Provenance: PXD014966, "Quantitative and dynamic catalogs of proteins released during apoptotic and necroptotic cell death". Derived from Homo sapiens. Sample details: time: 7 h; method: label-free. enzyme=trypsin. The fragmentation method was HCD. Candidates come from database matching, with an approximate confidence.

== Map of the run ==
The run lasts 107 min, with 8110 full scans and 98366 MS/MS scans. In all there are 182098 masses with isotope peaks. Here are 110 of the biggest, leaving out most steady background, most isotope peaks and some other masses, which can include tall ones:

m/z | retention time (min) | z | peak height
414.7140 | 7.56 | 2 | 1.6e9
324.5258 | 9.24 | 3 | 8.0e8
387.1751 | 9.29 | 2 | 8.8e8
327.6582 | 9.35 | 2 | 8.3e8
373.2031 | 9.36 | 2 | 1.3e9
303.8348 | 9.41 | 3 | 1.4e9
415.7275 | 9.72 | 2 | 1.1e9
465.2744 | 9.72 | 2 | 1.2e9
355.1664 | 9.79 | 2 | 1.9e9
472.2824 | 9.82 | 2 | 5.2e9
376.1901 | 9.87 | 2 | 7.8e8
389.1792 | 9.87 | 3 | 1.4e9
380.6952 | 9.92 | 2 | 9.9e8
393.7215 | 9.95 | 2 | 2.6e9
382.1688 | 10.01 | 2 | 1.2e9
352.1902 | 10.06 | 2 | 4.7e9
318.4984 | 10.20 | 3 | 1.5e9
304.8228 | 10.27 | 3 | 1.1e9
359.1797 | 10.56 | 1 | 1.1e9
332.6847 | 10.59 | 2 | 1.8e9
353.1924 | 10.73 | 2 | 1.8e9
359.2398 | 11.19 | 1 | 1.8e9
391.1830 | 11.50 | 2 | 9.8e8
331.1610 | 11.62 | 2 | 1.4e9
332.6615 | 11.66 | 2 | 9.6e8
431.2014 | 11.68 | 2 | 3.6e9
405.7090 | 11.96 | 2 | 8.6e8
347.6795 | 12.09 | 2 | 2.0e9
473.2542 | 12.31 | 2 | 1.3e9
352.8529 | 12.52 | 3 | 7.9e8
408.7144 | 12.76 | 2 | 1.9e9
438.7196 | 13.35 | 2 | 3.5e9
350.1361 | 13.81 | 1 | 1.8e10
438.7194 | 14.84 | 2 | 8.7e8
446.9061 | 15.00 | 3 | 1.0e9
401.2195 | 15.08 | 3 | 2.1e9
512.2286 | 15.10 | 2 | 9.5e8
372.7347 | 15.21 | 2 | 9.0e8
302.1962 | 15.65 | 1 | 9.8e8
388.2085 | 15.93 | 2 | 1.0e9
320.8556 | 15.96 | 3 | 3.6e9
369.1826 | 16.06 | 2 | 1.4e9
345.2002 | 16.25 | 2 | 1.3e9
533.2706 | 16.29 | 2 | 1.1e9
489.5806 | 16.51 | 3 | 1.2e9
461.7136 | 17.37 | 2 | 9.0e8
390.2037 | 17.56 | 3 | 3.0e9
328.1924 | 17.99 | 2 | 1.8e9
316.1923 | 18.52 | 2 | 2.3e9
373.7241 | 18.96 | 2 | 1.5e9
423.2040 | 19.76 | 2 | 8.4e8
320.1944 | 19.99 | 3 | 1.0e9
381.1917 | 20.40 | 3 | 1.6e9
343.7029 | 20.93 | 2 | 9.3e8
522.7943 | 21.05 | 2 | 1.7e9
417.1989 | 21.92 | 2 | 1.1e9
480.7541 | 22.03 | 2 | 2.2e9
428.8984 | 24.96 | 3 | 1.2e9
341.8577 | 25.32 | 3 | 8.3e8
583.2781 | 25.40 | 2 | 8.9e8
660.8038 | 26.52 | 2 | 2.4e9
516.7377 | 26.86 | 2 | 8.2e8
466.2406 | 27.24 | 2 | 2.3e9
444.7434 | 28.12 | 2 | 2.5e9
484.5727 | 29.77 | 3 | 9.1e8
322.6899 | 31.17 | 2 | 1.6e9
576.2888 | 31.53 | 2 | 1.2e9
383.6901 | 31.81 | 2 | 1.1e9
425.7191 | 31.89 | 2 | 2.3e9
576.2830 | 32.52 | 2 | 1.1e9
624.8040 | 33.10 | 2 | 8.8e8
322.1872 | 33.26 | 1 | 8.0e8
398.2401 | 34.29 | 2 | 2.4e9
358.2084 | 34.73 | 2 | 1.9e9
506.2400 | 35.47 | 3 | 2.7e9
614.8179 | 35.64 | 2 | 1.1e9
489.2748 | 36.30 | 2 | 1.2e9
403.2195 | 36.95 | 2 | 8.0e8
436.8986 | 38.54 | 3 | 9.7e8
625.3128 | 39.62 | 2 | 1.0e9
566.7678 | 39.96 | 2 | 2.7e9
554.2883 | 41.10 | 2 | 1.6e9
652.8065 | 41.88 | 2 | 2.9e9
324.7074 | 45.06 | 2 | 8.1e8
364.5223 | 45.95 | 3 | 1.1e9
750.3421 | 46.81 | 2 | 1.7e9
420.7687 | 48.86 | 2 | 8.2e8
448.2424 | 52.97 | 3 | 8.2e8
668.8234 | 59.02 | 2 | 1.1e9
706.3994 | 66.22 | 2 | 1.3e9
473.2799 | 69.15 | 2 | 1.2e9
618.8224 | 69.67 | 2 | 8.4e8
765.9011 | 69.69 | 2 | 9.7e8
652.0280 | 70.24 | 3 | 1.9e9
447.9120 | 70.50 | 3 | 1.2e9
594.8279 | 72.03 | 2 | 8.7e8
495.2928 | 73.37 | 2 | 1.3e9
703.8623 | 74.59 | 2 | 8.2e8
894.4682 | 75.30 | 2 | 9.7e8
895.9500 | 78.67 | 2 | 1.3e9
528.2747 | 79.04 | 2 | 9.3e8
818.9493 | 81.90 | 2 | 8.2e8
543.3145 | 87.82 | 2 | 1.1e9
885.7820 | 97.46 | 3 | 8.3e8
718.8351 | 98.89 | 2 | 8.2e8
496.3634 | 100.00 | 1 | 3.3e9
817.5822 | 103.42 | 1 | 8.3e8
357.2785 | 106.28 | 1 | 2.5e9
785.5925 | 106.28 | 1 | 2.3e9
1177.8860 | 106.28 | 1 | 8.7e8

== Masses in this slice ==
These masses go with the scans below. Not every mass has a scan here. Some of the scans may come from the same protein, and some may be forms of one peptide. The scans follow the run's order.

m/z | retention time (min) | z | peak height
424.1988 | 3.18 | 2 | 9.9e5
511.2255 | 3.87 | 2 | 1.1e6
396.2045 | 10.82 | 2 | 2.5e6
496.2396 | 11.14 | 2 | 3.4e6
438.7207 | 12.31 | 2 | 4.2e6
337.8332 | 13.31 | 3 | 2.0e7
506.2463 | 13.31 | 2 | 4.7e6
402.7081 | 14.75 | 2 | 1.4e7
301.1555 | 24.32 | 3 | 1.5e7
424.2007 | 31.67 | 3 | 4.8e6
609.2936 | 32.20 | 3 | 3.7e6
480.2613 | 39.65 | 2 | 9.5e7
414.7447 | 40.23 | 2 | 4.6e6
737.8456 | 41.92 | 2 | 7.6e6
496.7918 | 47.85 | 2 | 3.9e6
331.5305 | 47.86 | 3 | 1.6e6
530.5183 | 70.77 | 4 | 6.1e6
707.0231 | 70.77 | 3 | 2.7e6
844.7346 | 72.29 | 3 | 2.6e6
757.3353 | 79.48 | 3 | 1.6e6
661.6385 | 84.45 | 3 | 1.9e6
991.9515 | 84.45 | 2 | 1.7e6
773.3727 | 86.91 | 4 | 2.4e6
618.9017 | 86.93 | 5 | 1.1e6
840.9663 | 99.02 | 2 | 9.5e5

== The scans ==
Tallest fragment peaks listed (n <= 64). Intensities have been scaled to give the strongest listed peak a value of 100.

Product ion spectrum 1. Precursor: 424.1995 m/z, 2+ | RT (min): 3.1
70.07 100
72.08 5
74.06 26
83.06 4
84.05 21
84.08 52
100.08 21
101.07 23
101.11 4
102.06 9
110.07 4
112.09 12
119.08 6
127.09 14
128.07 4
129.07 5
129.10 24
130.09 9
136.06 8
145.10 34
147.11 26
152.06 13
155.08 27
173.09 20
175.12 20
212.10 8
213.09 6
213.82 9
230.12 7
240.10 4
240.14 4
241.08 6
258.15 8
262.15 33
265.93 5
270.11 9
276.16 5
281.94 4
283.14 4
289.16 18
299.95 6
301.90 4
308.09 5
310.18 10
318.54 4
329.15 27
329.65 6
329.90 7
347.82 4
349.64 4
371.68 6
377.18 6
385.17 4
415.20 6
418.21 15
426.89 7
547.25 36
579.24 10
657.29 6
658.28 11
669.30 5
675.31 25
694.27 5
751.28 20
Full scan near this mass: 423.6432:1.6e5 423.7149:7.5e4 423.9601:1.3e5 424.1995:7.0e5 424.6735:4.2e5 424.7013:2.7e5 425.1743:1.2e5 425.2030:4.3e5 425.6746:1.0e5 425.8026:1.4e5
First choice: ATQEENR
Probability correct: 0.99
Competing matches: none
Source protein: Transforming acidic coiled-coil-containing protein 3 (TACC3, Q9Y6A5)
Matched peaks: {"y4": 547.25, "a2": 145.10, "y5-H2O 2+": 329.15, "b2-H2O": 155.08, "T immonium": 74.06, "y5": 675.31, "Q immonium": 101.07, "E-H2O immonium": 84.05, "y1": 175.12, "b2": 173.09, "y2": 289.16, "y3": 418.21, "R-NH3 immonium": 112.09, "y5-NH3": 658.28, "E immonium": 102.06, "y5-H2O": 657.29, "y5-NH3 2+": 329.65, "precursor-H2O 2+": 415.20, "b3-H2O": 283.14}

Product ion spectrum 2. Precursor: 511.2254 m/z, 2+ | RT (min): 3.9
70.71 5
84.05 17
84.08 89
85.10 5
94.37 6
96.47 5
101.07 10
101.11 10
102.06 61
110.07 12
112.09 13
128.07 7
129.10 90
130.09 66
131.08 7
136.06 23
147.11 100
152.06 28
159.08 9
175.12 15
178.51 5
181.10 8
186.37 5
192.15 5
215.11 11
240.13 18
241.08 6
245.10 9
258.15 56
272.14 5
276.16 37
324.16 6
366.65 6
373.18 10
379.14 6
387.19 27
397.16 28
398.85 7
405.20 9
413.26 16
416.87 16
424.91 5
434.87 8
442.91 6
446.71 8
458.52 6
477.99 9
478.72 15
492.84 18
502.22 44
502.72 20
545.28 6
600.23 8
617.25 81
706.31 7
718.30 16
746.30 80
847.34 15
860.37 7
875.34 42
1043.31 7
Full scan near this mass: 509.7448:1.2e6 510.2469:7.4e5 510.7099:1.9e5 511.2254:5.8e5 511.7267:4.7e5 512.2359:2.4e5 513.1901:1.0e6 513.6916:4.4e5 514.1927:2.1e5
First choice: RSEEDEEK
Probability correct: 0.95
Competing matches: none
Source protein: Endoribonuclease Dicer (DICER1, Q9UPY3)
Matched peaks: {"y1": 147.11, "y1-H2O": 129.10, "K-NH3 immonium": 84.08, "b5": 617.25, "b6": 746.30, "y1-NH3": 130.09, "E immonium": 102.06, "y2-H2O": 258.15, "b4": 502.22, "b7": 875.34, "y2": 276.16, "y3-H2O": 387.19, "E-H2O immonium": 84.05, "a6": 718.30, "a7": 847.34, "R-NH3 immonium": 112.09, "K immonium": 101.11, "b3": 373.18, "y3": 405.20, "b5-NH3": 600.23}

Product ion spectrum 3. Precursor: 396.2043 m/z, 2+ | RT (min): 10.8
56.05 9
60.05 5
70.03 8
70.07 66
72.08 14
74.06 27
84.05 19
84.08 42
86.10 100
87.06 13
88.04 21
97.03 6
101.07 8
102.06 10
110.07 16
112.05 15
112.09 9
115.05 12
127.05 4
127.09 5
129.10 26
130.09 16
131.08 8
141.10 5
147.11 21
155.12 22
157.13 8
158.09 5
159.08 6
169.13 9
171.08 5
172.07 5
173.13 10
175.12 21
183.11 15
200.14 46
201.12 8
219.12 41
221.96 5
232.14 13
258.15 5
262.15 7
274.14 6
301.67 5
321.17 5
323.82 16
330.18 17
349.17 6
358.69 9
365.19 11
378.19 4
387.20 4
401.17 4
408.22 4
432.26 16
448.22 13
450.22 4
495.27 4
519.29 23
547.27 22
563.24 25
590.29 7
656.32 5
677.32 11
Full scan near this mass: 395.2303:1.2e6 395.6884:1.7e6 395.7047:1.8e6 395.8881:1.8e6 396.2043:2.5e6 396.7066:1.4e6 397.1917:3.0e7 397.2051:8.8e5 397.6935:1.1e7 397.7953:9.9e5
First choice: GGGTSGSLR
Probability correct: 0.98
Competing matches: none
Source protein: Nipped-B-like protein (NIPBL, Q6KC79)
Matched peaks: {"L/I immonium": 86.10, "T immonium": 74.06, "y5": 519.29, "y1": 175.12, "y7-H2O 2+": 330.18, "y4": 432.26, "a2": 87.06, "b2": 115.05, "R-NH3 immonium": 112.09, "y8-H2O 2+": 358.69, "S immonium": 60.05, "y1-NH3": 158.09, "y6-H2O 2+": 301.67, "internal-GSL": 258.15, "b3": 172.07, "precursor-H2O 2+": 387.20}

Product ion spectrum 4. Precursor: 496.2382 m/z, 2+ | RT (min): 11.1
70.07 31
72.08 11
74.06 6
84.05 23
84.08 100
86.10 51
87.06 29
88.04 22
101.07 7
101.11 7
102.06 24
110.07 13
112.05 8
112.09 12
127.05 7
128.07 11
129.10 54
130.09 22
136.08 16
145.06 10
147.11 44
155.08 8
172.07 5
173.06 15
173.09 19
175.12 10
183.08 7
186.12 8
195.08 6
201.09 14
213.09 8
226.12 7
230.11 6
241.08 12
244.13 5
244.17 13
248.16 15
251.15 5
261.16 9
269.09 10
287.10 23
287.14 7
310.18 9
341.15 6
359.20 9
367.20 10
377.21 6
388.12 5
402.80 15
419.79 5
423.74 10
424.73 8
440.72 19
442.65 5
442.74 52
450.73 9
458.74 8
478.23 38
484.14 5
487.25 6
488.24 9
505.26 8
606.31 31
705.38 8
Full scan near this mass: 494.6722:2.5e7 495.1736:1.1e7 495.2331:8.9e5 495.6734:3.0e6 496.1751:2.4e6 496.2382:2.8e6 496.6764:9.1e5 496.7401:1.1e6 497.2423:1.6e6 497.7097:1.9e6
First choice: DGNVTQETK
Probability correct: 0.99
Competing matches: none
Source protein: Nipped-B-like protein (NIPBL, Q6KC79)
Matched peaks: {"K-NH3 immonium": 84.08, "y1-H2O": 129.10, "y1": 147.11, "y5": 606.31, "N immonium": 87.06, "E immonium": 102.06, "b3": 287.10, "E-H2O immonium": 84.05, "a1": 88.04, "y1-NH3": 130.09, "y2": 248.16, "b2": 173.06, "V immonium": 72.08, "a2": 145.06, "b3-H2O": 269.09, "y4-NH3": 488.24, "y3-H2O": 359.20, "y6": 705.38, "y4": 505.26, "Q immonium": 101.07, "K immonium": 101.11, "T immonium": 74.06, "y3": 377.21, "y4-H2O": 487.25, "y4-H2O 2+": 244.13}

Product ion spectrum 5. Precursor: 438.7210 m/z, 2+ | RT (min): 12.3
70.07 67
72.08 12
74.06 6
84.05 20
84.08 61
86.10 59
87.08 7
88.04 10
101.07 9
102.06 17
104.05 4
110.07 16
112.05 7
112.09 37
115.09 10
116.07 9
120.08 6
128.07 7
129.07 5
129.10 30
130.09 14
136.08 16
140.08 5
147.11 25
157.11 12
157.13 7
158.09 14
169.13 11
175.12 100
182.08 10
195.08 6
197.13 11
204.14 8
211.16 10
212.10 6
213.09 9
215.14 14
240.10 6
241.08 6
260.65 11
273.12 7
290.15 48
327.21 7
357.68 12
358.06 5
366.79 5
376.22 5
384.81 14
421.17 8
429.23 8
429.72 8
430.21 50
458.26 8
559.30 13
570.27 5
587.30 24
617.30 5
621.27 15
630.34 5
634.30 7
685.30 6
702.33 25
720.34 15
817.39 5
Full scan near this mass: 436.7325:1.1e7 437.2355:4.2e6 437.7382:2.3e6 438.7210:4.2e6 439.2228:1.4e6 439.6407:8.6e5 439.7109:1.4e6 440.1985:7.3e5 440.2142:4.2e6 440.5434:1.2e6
First choice: RVAMEDR
Probability correct: 0.99
Competing matches: none
Source protein: Scaffold attachment factor B2 (SAFB2, Q14151)
Matched peaks: {"y1": 175.12, "precursor-NH3 2+": 430.21, "y2": 290.15, "R-NH3 immonium": 112.09, "b6": 702.33, "b5": 587.30, "E-H2O immonium": 84.05, "E immonium": 102.06, "y6": 720.34, "y5": 621.27, "y1-NH3": 158.09, "a5": 559.30, "y1-H2O": 157.11, "V immonium": 72.08, "D immonium": 88.04, "b4": 458.26, "b3": 327.21, "y2-NH3": 273.12, "b6-NH3": 685.30, "b5-NH3": 570.27, "M immonium": 104.05}

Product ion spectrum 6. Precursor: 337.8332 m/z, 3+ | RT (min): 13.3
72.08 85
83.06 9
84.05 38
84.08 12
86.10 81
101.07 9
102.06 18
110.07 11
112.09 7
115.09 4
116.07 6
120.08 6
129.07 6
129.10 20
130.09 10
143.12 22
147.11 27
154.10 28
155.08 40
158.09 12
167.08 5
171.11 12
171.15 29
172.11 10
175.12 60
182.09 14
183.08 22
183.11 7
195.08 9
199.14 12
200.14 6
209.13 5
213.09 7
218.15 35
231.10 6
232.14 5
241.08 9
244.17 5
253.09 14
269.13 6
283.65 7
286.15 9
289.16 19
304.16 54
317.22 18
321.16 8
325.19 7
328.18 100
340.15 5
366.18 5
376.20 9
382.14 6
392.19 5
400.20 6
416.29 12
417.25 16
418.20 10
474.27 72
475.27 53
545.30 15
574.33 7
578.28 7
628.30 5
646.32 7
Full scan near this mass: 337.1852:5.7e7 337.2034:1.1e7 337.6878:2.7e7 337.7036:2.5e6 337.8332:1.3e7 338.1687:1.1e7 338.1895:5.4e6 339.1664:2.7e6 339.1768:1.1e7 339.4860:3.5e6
First choice: LDHEVEGGR
Probability correct: 0.99
Competing matches: none
Source protein: Dedicator of cytokinesis protein 2 (DOCK2, Q92608) (or a close relative)
Matched peaks: {"V immonium": 72.08, "L/I immonium": 86.10, "y1": 175.12, "E-H2O immonium": 84.05, "y3": 289.16, "E immonium": 102.06, "y1-NH3": 158.09, "H immonium": 110.07, "y4": 418.20, "y6": 646.32, "R-NH3 immonium": 112.09, "y4-H2O": 400.20, "internal-DHE": 382.14, "y2": 232.14, "y6-H2O": 628.30, "y7 2+": 392.19, "b3": 366.18}

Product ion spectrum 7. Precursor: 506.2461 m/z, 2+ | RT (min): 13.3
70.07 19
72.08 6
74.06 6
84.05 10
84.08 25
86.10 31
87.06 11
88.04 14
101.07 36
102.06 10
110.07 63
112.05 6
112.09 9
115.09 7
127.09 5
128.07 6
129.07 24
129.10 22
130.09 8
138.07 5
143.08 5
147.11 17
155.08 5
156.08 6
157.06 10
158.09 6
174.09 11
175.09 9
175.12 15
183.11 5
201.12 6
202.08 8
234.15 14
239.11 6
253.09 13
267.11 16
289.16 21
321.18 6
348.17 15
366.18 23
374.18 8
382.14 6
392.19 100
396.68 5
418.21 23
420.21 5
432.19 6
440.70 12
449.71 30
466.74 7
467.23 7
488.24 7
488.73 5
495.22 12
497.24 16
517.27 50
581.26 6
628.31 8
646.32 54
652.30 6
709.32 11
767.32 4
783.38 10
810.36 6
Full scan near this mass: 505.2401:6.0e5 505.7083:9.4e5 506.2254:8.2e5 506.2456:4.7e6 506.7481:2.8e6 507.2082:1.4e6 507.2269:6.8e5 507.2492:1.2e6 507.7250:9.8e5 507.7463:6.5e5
Same neutral mass as scan 6, at another charge and at about the same time. Shared peaks include scan 6's b3, y1, y3, y4, y6 and y7 2+.
First choice: LDHEVEGGR
Probability correct: 0.99
Competing matches: none
Source protein: Dedicator of cytokinesis protein 2 (DOCK2, Q92608) (or a close relative)
Matched peaks: {"y7 2+": 392.19, "H immonium": 110.07, "y6": 646.32, "y5": 517.27, "L/I immonium": 86.10, "y8 2+": 449.71, "b3": 366.18, "y4": 418.21, "y3": 289.16, "precursor-H2O 2+": 497.24, "internal-HE": 267.11, "y1": 175.12, "b3-H2O": 348.17, "D immonium": 88.04, "internal-DH": 253.09, "y8-H2O 2+": 440.70, "b4": 495.22, "y7": 783.38, "E immonium": 102.06, "E-H2O immonium": 84.05, "R-NH3 immonium": 112.09, "y6-H2O": 628.31, "a4": 467.23, "a2": 201.12, "internal-HE-CO": 239.11, "y1-NH3": 158.09, "internal-DHE": 382.14, "V immonium": 72.08}

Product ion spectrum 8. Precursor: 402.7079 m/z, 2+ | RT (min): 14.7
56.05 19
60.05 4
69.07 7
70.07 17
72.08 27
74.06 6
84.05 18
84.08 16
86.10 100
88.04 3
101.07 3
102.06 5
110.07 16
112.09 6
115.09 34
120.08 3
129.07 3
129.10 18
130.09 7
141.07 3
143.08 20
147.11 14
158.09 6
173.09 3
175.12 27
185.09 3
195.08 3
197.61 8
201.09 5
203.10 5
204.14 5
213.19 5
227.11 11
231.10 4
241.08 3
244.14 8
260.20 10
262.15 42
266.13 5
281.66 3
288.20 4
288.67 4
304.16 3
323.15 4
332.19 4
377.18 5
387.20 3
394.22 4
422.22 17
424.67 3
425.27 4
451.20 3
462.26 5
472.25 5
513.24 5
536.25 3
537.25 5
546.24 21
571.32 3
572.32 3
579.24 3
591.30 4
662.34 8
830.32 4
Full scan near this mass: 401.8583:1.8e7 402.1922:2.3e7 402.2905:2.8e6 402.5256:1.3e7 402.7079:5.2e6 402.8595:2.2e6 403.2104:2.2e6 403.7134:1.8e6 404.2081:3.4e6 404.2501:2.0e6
First choice: AAAESDLK
Probability correct: 0.99
Competing matches: none
Source protein: Dedicator of cytokinesis protein 2 (DOCK2, Q92608)
Matched peaks: {"L/I immonium": 86.10, "a2": 115.09, "b2": 143.08, "E-H2O immonium": 84.05, "y1-H2O": 129.10, "K-NH3 immonium": 84.08, "y1": 147.11, "y2": 260.20, "y6": 662.34, "y1-NH3": 130.09, "E immonium": 102.06, "y4": 462.26, "S immonium": 60.05, "y5": 591.30, "D immonium": 88.04}

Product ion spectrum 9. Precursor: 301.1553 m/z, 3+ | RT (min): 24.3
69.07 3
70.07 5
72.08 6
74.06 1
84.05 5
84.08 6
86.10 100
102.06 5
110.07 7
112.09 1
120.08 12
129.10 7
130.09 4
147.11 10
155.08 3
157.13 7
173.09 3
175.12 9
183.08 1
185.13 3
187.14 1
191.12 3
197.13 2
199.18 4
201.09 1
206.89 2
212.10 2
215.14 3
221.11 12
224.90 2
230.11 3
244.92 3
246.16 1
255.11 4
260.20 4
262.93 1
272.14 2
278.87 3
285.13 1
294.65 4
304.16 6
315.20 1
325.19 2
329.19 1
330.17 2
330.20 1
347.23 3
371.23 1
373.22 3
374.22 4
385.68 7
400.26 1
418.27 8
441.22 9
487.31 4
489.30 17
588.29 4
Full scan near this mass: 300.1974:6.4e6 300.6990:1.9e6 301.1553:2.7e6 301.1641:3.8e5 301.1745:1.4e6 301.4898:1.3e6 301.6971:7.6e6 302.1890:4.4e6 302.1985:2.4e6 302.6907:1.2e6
First choice: LEAFHER
Probability correct: 0.99
Competing matches: none
Source protein: Scaffold attachment factor B2 (SAFB2, Q14151)
Matched peaks: {"L/I immonium": 86.10, "F immonium": 120.08, "y3 2+": 221.11, "y1": 175.12, "y3": 441.22, "H immonium": 110.07, "y6-H2O 2+": 385.68, "y2": 304.16, "E-H2O immonium": 84.05, "E immonium": 102.06, "y4 2+": 294.65, "y4": 588.29, "internal-EA-CO": 173.09, "a2": 215.14, "y5 2+": 330.17, "internal-EA": 201.09, "R-NH3 immonium": 112.09, "internal-EA-H2O": 183.08, "internal-FH": 285.13}

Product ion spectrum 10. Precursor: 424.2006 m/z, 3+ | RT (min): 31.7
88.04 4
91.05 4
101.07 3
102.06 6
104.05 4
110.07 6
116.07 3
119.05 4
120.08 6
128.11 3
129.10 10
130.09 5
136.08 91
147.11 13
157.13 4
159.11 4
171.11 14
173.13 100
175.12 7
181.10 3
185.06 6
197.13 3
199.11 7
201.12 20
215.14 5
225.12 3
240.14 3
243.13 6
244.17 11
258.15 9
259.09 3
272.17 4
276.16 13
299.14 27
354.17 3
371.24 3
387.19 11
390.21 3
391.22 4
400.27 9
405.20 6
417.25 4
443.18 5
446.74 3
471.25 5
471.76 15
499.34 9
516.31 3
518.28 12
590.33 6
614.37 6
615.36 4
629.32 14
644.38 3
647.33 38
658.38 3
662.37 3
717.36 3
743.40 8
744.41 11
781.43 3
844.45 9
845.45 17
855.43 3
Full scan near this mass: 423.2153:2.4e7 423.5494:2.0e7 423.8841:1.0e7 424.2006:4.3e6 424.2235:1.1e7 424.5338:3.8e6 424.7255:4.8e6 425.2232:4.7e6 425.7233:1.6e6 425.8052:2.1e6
First choice: DDMQHQVLER
Probability correct: 0.80
Competing matches: none
Source protein: Dedicator of cytokinesis protein 2 (DOCK2, Q92608), if the peptide is right
Matched peaks: {"y1": 175.12, "H immonium": 110.07, "E immonium": 102.06, "M immonium": 104.05, "y6 2+": 391.22, "y3": 417.25, "a1": 88.04, "y4": 516.31, "Q immonium": 101.07, "y5": 644.38, "y7-NH3 2+": 446.74, "y6": 781.43}

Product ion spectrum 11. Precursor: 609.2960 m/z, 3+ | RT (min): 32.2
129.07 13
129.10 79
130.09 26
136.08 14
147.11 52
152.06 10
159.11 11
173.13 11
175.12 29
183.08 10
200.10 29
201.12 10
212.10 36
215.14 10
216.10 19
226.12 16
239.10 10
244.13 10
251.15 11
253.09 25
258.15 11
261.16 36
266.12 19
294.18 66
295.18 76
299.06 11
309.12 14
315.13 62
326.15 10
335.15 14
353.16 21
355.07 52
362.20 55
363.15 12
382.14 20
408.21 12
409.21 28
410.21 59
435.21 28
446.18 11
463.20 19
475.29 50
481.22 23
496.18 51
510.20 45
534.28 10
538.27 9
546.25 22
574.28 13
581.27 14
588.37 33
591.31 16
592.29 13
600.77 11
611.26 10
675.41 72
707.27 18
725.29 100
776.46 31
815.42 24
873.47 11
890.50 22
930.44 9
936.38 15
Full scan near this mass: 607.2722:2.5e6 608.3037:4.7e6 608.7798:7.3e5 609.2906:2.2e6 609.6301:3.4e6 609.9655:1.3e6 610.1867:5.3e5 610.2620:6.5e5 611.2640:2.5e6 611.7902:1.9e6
First choice: SQHQEDPNNTSLLTNK
Probability correct: 0.99
Competing matches: none
Source protein: Nipped-B-like protein (NIPBL, Q6KC79)
Matched peaks: {"b6": 725.29, "y1-H2O": 129.10, "y6": 675.41, "y3": 362.20, "y1": 147.11, "y4": 475.29, "internal-HQED": 510.20, "y2": 261.16, "y5": 588.37, "y7": 776.46, "y1-NH3": 130.09, "b4": 481.22, "y8": 890.50, "b3": 353.16, "b2": 216.10, "b4-H2O": 463.20, "b6-H2O": 707.27, "b8": 936.38, "b3-H2O": 335.15, "b6 2+": 363.15, "y8-NH3": 873.47, "y2-NH3": 244.13, "internal-PNN": 326.15}

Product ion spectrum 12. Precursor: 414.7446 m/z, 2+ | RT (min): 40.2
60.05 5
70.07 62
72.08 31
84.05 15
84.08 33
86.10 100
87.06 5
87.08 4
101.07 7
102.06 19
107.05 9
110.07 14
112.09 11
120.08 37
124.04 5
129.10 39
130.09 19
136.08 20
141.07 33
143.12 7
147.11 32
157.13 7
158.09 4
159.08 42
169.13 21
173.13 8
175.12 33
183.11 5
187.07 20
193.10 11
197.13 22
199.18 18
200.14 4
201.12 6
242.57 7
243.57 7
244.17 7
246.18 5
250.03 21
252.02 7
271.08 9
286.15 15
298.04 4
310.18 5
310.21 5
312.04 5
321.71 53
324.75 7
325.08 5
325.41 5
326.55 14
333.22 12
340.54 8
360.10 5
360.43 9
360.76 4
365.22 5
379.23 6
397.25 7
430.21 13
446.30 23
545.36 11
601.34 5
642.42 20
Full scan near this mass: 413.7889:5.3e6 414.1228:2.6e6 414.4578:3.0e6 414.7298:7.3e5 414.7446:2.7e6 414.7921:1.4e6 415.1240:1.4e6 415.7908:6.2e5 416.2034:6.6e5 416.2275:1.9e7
First choice: GEPVISVK
Probability correct: 0.99
Competing matches: none
Source protein: Scaffold attachment factor B2 (SAFB2, Q14151)
Matched peaks: {"L/I immonium": 86.10, "P immonium": 70.07, "y6 2+": 321.71, "a2": 159.08, "y1-H2O": 129.10, "K-NH3 immonium": 84.08, "y1": 147.11, "V immonium": 72.08, "y4": 446.30, "internal-PV": 197.13, "internal-PV-CO": 169.13, "y6": 642.42, "b2": 187.07, "y1-NH3": 130.09, "E immonium": 102.06, "E-H2O immonium": 84.05, "y3": 333.22, "y5": 545.36, "internal-IS-CO": 173.13, "internal-PVIS": 397.25, "internal-IS": 201.12, "y2": 246.18, "internal-PVI": 310.21, "internal-IS-H2O": 183.11, "S immonium": 60.05}

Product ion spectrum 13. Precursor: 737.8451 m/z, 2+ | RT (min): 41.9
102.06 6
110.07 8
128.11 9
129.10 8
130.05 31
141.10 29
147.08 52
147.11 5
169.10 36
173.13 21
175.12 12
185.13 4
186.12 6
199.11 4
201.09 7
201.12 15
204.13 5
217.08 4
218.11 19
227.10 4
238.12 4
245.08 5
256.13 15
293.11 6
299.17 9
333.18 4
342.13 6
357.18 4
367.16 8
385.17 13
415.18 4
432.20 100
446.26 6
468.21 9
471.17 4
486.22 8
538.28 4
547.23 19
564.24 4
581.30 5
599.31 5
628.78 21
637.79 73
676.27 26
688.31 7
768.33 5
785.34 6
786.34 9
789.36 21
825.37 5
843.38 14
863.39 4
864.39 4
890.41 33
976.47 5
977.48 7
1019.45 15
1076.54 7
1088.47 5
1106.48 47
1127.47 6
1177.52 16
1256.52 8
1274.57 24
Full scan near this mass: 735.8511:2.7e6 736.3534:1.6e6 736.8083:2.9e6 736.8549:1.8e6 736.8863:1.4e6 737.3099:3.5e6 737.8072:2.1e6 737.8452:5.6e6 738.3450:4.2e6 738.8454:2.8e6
First choice: VTPASETLEDPC[Carbamidomethyl]R
Probability correct: 0.99
Competing matches: none
Source protein: Transforming acidic coiled-coil-containing protein 3 (TACC3, Q9Y6A5)
Matched peaks: {"y3": 432.20, "y11 2+": 637.79, "y9": 1106.48, "internal-PA": 169.10, "y7": 890.41, "internal-PA-CO": 141.10, "y5": 676.27, "y11": 1274.57, "a2": 173.13, "y6": 789.36, "y11-H2O 2+": 628.78, "y4": 547.23, "y10": 1177.52, "b2": 201.12, "internal-PAS": 256.13, "y8": 1019.45, "internal-PASE": 385.17, "y1": 175.12, "internal-PASET": 486.22, "y12 2+": 688.31, "internal-EDP": 342.13, "E immonium": 102.06, "internal-PASETL": 599.31, "internal-ED": 245.08, "y9-H2O": 1088.47, "internal-SE": 217.08, "internal-PAS-H2O": 238.12, "y3-NH3": 415.18, "internal-TP": 199.11, "internal-TPAS": 357.18}

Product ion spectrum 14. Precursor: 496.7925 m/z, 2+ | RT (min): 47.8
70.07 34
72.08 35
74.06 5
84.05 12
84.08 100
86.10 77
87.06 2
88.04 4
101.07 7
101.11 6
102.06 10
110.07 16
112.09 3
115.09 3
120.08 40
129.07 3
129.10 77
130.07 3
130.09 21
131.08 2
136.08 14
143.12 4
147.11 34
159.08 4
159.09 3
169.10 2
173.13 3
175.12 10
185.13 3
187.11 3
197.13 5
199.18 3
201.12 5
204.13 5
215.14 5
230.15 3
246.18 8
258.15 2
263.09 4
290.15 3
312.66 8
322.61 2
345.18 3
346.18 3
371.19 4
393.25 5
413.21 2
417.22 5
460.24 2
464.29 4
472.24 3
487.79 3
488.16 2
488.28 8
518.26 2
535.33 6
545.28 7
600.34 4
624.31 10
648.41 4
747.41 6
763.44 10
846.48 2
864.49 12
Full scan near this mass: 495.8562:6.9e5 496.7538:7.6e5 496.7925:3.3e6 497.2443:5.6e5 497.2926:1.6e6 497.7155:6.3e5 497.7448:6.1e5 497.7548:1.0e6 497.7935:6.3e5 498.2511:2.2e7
First choice: KTDIAAFVK
Probability correct: 0.99
Competing matches: none
Source protein: Dual specificity mitogen-activated protein kinase kinase 3 (MAP2K3, P46734)
Matched peaks: {"K-NH3 immonium": 84.08, "y1-H2O": 129.10, "L/I immonium": 86.10, "F immonium": 120.08, "V immonium": 72.08, "y1": 147.11, "y1-NH3": 130.09, "y8": 864.49, "y7": 763.44, "precursor-NH3 2+": 488.28, "y2": 246.18, "a1": 101.11, "y5": 535.33, "b7": 747.41, "y3": 393.25, "T immonium": 74.06, "D immonium": 88.04, "y6": 648.41, "b6": 600.34, "internal-DIAA": 371.19, "y4": 464.29, "internal-IA": 185.13, "internal-AAF": 290.15, "precursor-H2O 2+": 487.79, "b2": 230.15, "b3": 345.18, "b8": 846.48}

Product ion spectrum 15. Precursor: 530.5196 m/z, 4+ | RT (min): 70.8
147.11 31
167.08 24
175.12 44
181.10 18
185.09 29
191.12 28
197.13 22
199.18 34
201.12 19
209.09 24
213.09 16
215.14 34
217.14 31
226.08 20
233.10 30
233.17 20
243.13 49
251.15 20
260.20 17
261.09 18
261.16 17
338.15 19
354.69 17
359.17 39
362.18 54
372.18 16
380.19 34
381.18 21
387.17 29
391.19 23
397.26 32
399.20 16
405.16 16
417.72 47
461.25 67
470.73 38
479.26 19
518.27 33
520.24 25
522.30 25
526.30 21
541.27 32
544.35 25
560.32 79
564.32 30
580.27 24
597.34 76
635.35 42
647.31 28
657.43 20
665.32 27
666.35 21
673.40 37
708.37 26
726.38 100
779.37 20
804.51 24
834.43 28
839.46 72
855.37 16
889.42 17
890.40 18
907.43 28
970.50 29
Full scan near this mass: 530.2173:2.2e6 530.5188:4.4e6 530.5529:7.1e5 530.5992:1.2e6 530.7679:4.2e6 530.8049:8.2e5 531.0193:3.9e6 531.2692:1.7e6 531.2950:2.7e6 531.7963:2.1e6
First choice: ELHVGENQIEMLEAEHLK
Probability correct: 0.99
Competing matches: none
Source protein: Leucine-rich repeat-containing protein 40 (LRRC40, Q9H9A6)
Matched peaks: {"y6": 726.38, "y5": 597.34, "y7": 839.46, "b4-H2O": 461.25, "b3-H2O": 362.18, "b2": 243.13, "a2": 215.14, "b3": 380.19, "b5-H2O": 518.27, "y3": 397.26, "y9-H2O 2+": 541.27, "y1": 147.11, "internal-EM-CO": 233.10, "y8": 970.50, "b6-H2O": 647.31, "b8": 907.43, "b6": 665.32, "y6-H2O": 708.37, "b7-H2O 2+": 381.18, "y4": 526.30, "b7": 779.37, "internal-LH": 251.15, "internal-AEH": 338.15, "b4": 479.26, "internal-EM": 261.09, "b8-NH3": 890.40, "y6-H2O 2+": 354.69, "y2": 260.20, "b8-H2O": 889.42}

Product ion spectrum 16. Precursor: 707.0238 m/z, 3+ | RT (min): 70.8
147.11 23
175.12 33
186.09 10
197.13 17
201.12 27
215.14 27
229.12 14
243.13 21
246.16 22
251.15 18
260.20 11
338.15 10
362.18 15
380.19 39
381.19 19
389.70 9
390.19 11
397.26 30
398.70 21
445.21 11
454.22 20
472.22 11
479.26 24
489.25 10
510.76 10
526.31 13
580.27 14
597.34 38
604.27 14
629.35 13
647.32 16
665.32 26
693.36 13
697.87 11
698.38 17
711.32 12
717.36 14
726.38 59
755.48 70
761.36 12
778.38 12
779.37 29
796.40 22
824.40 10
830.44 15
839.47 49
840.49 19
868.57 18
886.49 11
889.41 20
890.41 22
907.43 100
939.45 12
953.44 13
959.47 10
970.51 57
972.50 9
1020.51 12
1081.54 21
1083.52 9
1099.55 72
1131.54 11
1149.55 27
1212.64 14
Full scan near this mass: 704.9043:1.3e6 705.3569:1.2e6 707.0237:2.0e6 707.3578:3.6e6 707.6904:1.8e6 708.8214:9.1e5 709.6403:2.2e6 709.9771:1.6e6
The same neutral mass as scan 15, at another charge and at about the same time. Recurring here: scan 15's y1, y2, y3, y4, y5, y6, y7 and y8.
First choice: ELHVGENQIEMLEAEHLK
Probability correct: 0.99
Competing matches: none
Source protein: Leucine-rich repeat-containing protein 40 (LRRC40, Q9H9A6)
Matched peaks: {"b8": 907.43, "y9": 1099.55, "y6": 726.38, "y8": 970.51, "y7": 839.47, "b3": 380.19, "y5": 597.34, "y3": 397.26, "b7": 779.37, "b10": 1149.55, "a2": 215.14, "b4": 479.26, "y1": 147.11, "b8-H2O iso1": 890.41, "y9-H2O": 1081.54, "b2": 243.13, "b8-H2O": 889.41, "b8 2+": 454.22, "b7-H2O 2+": 381.19, "internal-LH": 251.15, "b6-H2O": 647.32, "b3-H2O": 362.18, "y10": 1212.64, "y4": 526.31, "b7-H2O": 761.36, "b9": 1020.51, "b7 2+": 390.19, "y2": 260.20, "b10-H2O": 1131.54, "b8-H2O 2+": 445.21, "b9 2+": 510.76, "internal-AEH": 338.15}

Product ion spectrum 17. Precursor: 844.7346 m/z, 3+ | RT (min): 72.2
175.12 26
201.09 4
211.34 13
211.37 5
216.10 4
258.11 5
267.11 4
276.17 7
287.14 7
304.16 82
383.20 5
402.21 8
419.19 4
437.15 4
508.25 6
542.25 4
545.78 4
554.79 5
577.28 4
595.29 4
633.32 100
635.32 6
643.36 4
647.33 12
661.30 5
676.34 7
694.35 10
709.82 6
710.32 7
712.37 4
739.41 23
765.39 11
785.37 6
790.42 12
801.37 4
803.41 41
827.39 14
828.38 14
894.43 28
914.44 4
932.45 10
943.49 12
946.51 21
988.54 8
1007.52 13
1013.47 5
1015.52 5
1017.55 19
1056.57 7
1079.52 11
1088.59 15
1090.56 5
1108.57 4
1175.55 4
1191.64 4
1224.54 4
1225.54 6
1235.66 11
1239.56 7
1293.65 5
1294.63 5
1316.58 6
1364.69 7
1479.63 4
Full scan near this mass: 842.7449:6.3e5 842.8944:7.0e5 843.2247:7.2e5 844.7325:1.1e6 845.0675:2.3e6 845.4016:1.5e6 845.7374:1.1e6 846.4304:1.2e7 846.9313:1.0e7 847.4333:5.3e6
First choice: HEQLSVAEITNAC[Carbamidomethyl]FEPANQM[Oxidation]VK
Probability correct: 0.99
Competing matches: none
Source protein: Tubulin alpha-1B chain (TUBA1B, P68363) (or a close relative)
Matched peaks: {"y7": 803.41, "b8": 894.43, "y7-CH4SO": 739.41, "b9": 1007.52, "b12 2+": 647.33, "b7": 765.39, "y9": 1079.52, "b6": 694.35, "y8": 932.45, "y7 2+": 402.21, "b6-H2O": 676.34, "y10": 1239.56, "internal-TNA": 287.14, "y5": 635.32, "b4": 508.25, "y9-CH4SO": 1015.52, "b7 2+": 383.20, "b10 2+": 554.79, "b12": 1293.65, "b10-H2O": 1090.56, "y8-H2O": 914.44, "internal-C[Carbamidomethyl]FE": 437.15, "b5": 595.29, "b10": 1108.57, "b5-H2O": 577.28, "b10-H2O 2+": 545.78, "b2": 267.11}

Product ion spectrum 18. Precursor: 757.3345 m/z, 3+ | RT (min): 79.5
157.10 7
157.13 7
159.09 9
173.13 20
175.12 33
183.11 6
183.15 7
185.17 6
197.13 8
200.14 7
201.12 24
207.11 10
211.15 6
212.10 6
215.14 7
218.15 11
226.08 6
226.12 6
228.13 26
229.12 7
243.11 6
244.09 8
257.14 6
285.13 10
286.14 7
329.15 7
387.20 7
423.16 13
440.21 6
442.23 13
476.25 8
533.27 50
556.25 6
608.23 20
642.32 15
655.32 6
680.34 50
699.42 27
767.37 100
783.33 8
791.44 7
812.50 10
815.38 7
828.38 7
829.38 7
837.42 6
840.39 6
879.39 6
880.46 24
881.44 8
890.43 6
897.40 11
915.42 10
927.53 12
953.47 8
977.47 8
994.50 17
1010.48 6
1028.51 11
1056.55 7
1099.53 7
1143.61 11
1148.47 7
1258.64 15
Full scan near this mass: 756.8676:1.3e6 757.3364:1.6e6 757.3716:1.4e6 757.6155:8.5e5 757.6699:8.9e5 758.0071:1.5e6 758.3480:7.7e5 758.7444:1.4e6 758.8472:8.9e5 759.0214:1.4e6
First choice: INVDIPEEANQNLSFGATER + an iron(III) ion in place of three protons (+52.911 Da) (site open)
Probability correct: 0.40
Competing matches: none
Source protein: Leucine-rich repeat-containing protein 40 (LRRC40, Q9H9A6), if the peptide is right
Matched peaks: {"y7": 767.37, "y6": 680.34, "y5": 533.27, "y1": 175.12, "b2": 228.13, "y8": 880.46, "internal-LS": 201.12, "internal-LS-CO": 173.13, "b5": 608.23, "y9": 994.50, "y9-NH3": 977.47, "y4": 476.25, "internal-IP-CO": 183.15, "a2": 200.14, "y3-H2O": 387.20, "internal-IP": 211.15, "internal-LS-H2O": 183.11, "internal-NQ": 243.11}

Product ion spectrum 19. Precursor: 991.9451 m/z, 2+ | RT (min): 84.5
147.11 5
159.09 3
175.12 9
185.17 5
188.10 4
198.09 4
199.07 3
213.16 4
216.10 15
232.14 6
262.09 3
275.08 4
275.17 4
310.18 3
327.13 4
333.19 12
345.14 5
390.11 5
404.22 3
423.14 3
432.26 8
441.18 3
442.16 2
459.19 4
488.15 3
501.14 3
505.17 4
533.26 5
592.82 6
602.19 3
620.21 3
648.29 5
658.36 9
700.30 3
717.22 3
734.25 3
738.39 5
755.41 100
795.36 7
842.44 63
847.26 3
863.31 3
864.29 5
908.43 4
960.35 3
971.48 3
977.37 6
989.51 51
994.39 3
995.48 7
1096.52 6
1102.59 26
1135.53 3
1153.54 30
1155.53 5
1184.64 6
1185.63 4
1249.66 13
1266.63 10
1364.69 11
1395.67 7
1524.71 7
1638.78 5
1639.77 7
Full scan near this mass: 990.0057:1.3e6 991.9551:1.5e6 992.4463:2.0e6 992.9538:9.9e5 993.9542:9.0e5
First choice: NTENC[Carbamidomethyl]DFLFSPPEVTGR
Probability correct: 0.99
Competing matches: none
Source protein: Transforming acidic coiled-coil-containing protein 3 (TACC3, Q9Y6A5)
Matched peaks: {"y7": 755.41, "y8": 842.44, "y9": 989.51, "y10": 1102.59, "b2": 216.10, "y11": 1249.66, "y3": 333.19, "y12": 1364.69, "y1": 175.12, "y6": 658.36, "y4": 432.26, "y13": 1524.71, "y14 iso1": 1639.77, "y2": 232.14, "b8-NH3": 977.37, "b7-NH3": 864.29, "internal-NC[Carbamidomethyl]D": 390.11, "y14": 1638.78, "b3": 345.14, "b4": 459.19, "b3-H2O": 327.13, "b2-H2O": 198.09, "internal-TENC[Carbamidomethyl]": 505.17, "internal-NC[Carbamidomethyl]": 275.08, "a2": 188.10, "b6-NH3": 717.22, "b5-NH3": 602.19, "b7-H2O": 863.31, "b6": 734.25, "b2-NH3": 199.07, "internal-C[Carbamidomethyl]DF": 423.14, "b4-H2O": 441.18, "b8": 994.39, "b4-NH3": 442.16}

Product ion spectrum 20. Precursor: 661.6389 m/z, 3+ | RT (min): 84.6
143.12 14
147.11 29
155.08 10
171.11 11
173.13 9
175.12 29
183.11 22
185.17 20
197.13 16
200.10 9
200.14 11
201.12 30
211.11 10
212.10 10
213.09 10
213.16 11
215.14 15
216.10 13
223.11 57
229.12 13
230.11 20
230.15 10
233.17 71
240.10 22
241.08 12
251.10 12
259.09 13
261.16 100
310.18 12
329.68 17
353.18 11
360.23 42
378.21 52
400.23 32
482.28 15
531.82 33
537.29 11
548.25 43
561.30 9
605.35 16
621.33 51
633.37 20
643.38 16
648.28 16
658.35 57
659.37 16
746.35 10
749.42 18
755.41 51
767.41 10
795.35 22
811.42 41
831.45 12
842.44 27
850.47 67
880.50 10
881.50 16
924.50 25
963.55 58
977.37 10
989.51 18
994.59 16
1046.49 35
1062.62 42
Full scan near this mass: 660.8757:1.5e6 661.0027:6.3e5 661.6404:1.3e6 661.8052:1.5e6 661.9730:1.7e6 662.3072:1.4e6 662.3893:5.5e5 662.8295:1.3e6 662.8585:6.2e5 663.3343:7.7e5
Same neutral mass as scan 19, in a different charge state and at about the same time. The peaks in common include scan 19's b2, y1, y6, y7, y8 and y9.
First choice: NTENC[Carbamidomethyl]DFLFSPPEVTGR
Probability correct: 0.90
Competing matches: none
Source protein: Transforming acidic coiled-coil-containing protein 3 (TACC3, Q9Y6A5)
Matched peaks: {"y6": 658.35, "y7 2+": 378.21, "y7": 755.41, "y1": 175.12, "y8": 842.44, "y9": 989.51, "y6 2+": 329.68, "b2": 216.10, "b8-NH3": 977.37, "y5": 561.30}

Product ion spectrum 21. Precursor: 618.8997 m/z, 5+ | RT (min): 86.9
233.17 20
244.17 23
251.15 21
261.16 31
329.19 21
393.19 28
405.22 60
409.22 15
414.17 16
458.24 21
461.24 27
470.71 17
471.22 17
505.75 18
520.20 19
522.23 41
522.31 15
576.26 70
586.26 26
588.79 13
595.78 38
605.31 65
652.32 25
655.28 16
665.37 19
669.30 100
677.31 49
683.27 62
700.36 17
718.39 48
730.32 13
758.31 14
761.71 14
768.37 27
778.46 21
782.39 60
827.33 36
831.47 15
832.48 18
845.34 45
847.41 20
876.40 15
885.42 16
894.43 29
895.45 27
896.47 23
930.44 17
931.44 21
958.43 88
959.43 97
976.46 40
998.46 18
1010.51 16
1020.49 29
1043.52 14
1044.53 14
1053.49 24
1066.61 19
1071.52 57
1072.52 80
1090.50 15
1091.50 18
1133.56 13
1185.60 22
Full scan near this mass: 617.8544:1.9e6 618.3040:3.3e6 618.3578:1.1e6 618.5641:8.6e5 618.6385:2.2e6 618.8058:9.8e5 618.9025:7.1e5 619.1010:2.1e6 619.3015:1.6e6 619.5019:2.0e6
First choice: KM[Oxidation]DEYVASLHLPSFDAHLTELTDDQAK
Probability correct: 0.90
Competing matches: none
Source protein: S-adenosylhomocysteine hydrolase-like protein 1 (AHCYL1, O43865)
Matched peaks: {"y5": 576.26, "b5": 683.27, "y6": 677.31, "b10 2+": 595.78, "y16 2+": 894.43, "y9": 1020.49, "y4": 461.24, "b11 2+": 652.32, "b9": 1053.49, "b4": 520.20, "b8 2+ iso1": 471.22, "b8 2+": 470.71, "y16-H2O 2+": 885.42, "a5": 655.28, "internal-ASLH": 409.22, "y10": 1133.56}

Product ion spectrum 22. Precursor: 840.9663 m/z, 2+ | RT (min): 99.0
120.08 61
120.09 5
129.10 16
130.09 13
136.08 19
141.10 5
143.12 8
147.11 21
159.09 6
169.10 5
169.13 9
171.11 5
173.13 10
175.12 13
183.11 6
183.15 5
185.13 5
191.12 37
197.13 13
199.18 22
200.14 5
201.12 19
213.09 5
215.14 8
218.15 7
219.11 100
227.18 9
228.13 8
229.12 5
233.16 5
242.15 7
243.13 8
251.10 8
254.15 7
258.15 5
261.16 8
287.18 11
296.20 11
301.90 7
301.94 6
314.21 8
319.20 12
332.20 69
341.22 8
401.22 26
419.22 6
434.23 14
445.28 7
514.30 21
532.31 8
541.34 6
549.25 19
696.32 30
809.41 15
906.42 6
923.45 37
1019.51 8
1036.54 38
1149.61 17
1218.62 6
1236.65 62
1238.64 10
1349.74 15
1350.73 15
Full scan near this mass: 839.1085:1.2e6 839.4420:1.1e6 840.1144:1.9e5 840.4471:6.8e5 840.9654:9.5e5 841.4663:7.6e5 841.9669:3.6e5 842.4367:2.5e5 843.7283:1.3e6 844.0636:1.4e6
First choice: AFLISLLNLFDDTAK
Probability correct: 0.99
Competing matches: none
Source protein: Nipped-B-like protein (NIPBL, Q6KC79)
Matched peaks: {"b2": 219.11, "b3": 332.20, "y11": 1236.65, "F immonium": 120.08, "y9": 1036.54, "a2": 191.12, "y8": 923.45, "y6": 696.32, "internal-LI-CO": 199.18, "b5-H2O": 514.30, "y1": 147.11, "y2-NH3": 201.12, "y5": 549.25, "y10": 1149.61, "y1-H2O": 129.10, "y7": 809.41, "y12": 1349.74, "y4": 434.23, "y1-NH3": 130.09, "y3": 319.20, "internal-LIS-H2O": 296.20, "internal-LI": 227.18, "b5": 532.31, "internal-LIS": 314.21, "internal-LLN": 341.22, "internal-FL": 261.16, "y9-NH3": 1019.51, "internal-LN": 228.13, "y2": 218.15, "b4": 445.28, "y8-NH3": 906.42, "y2-H2O": 200.14, "internal-FL-CO": 233.16}

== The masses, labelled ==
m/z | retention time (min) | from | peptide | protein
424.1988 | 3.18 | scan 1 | ATQEENR | TACC3
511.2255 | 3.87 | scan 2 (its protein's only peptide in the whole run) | RSEEDEEK | DICER1 (rests on one peptide)
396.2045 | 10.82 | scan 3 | GGGTSGSLR | NIPBL
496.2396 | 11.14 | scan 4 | DGNVTQETK | NIPBL
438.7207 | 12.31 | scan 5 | RVAMEDR | SAFB2
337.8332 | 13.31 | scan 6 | LDHEVEGGR | DOCK2 (or a close relative)
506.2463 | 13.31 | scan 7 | LDHEVEGGR | DOCK2 (or a close relative)
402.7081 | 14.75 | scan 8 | AAAESDLK | DOCK2
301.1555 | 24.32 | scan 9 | LEAFHER | SAFB2
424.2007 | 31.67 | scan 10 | DDMQHQVLER (uncertain) | DOCK2, if the peptide is right
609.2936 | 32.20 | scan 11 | SQHQEDPNNTSLLTNK | NIPBL
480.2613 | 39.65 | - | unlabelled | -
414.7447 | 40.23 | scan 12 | GEPVISVK | SAFB2
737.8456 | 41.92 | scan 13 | VTPASETLEDPC[Carbamidomethyl]R | TACC3
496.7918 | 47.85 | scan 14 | KTDIAAFVK | MAP2K3
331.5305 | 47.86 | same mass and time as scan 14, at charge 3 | KTDIAAFVK | MAP2K3
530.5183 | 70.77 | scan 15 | ELHVGENQIEMLEAEHLK | LRRC40
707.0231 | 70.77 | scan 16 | ELHVGENQIEMLEAEHLK | LRRC40
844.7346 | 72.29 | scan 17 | HEQLSVAEITNAC[Carbamidomethyl]FEPANQM[Oxidation]VK | TUBA1B (or a close relative)
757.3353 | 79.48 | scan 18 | INVDIPEEANQNLSFGATER with an iron(III) ion in place of three protons (+52.911 Da); the site is not settled (only a guess) | LRRC40, if the peptide is right
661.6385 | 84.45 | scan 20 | NTENC[Carbamidomethyl]DFLFSPPEVTGR | TACC3
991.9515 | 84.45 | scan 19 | NTENC[Carbamidomethyl]DFLFSPPEVTGR | TACC3
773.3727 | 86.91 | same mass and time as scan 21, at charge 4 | KM[Oxidation]DEYVASLHLPSFDAHLTELTDDQAK | AHCYL1
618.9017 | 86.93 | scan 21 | KM[Oxidation]DEYVASLHLPSFDAHLTELTDDQAK | AHCYL1
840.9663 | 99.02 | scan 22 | AFLISLLNLFDDTAK | NIPBL

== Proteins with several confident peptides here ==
- Scans 1, 13, 19 and 20: 3 peptides of Transforming acidic coiled-coil-containing protein 3 (TACC3, Q9Y6A5). These scans cover residues 16-32, 195-207 and 650-656 of its 838 residues.
- Scans 3, 4, 11 and 22: 4 peptides of Nipped-B-like protein (NIPBL, Q6KC79). These scans cover residues 966-974, 2122-2137, 2408-2422 and 2678-2686 of its 2804 residues.
- Scans 5, 9 and 12: 3 peptides of Scaffold attachment factor B2 (SAFB2, Q14151). These scans cover residues 579-586, 651-657 and 747-753 of its 953 residues.
- Scans 6, 7 and 8: 2 peptides of Dedicator of cytokinesis protein 2 (DOCK2, Q92608). These scans cover residues 1136-1144 and 1714-1721 of its 1830 residues. 1 of the peptides could also come from a close relative. Scan 10 may belong here too.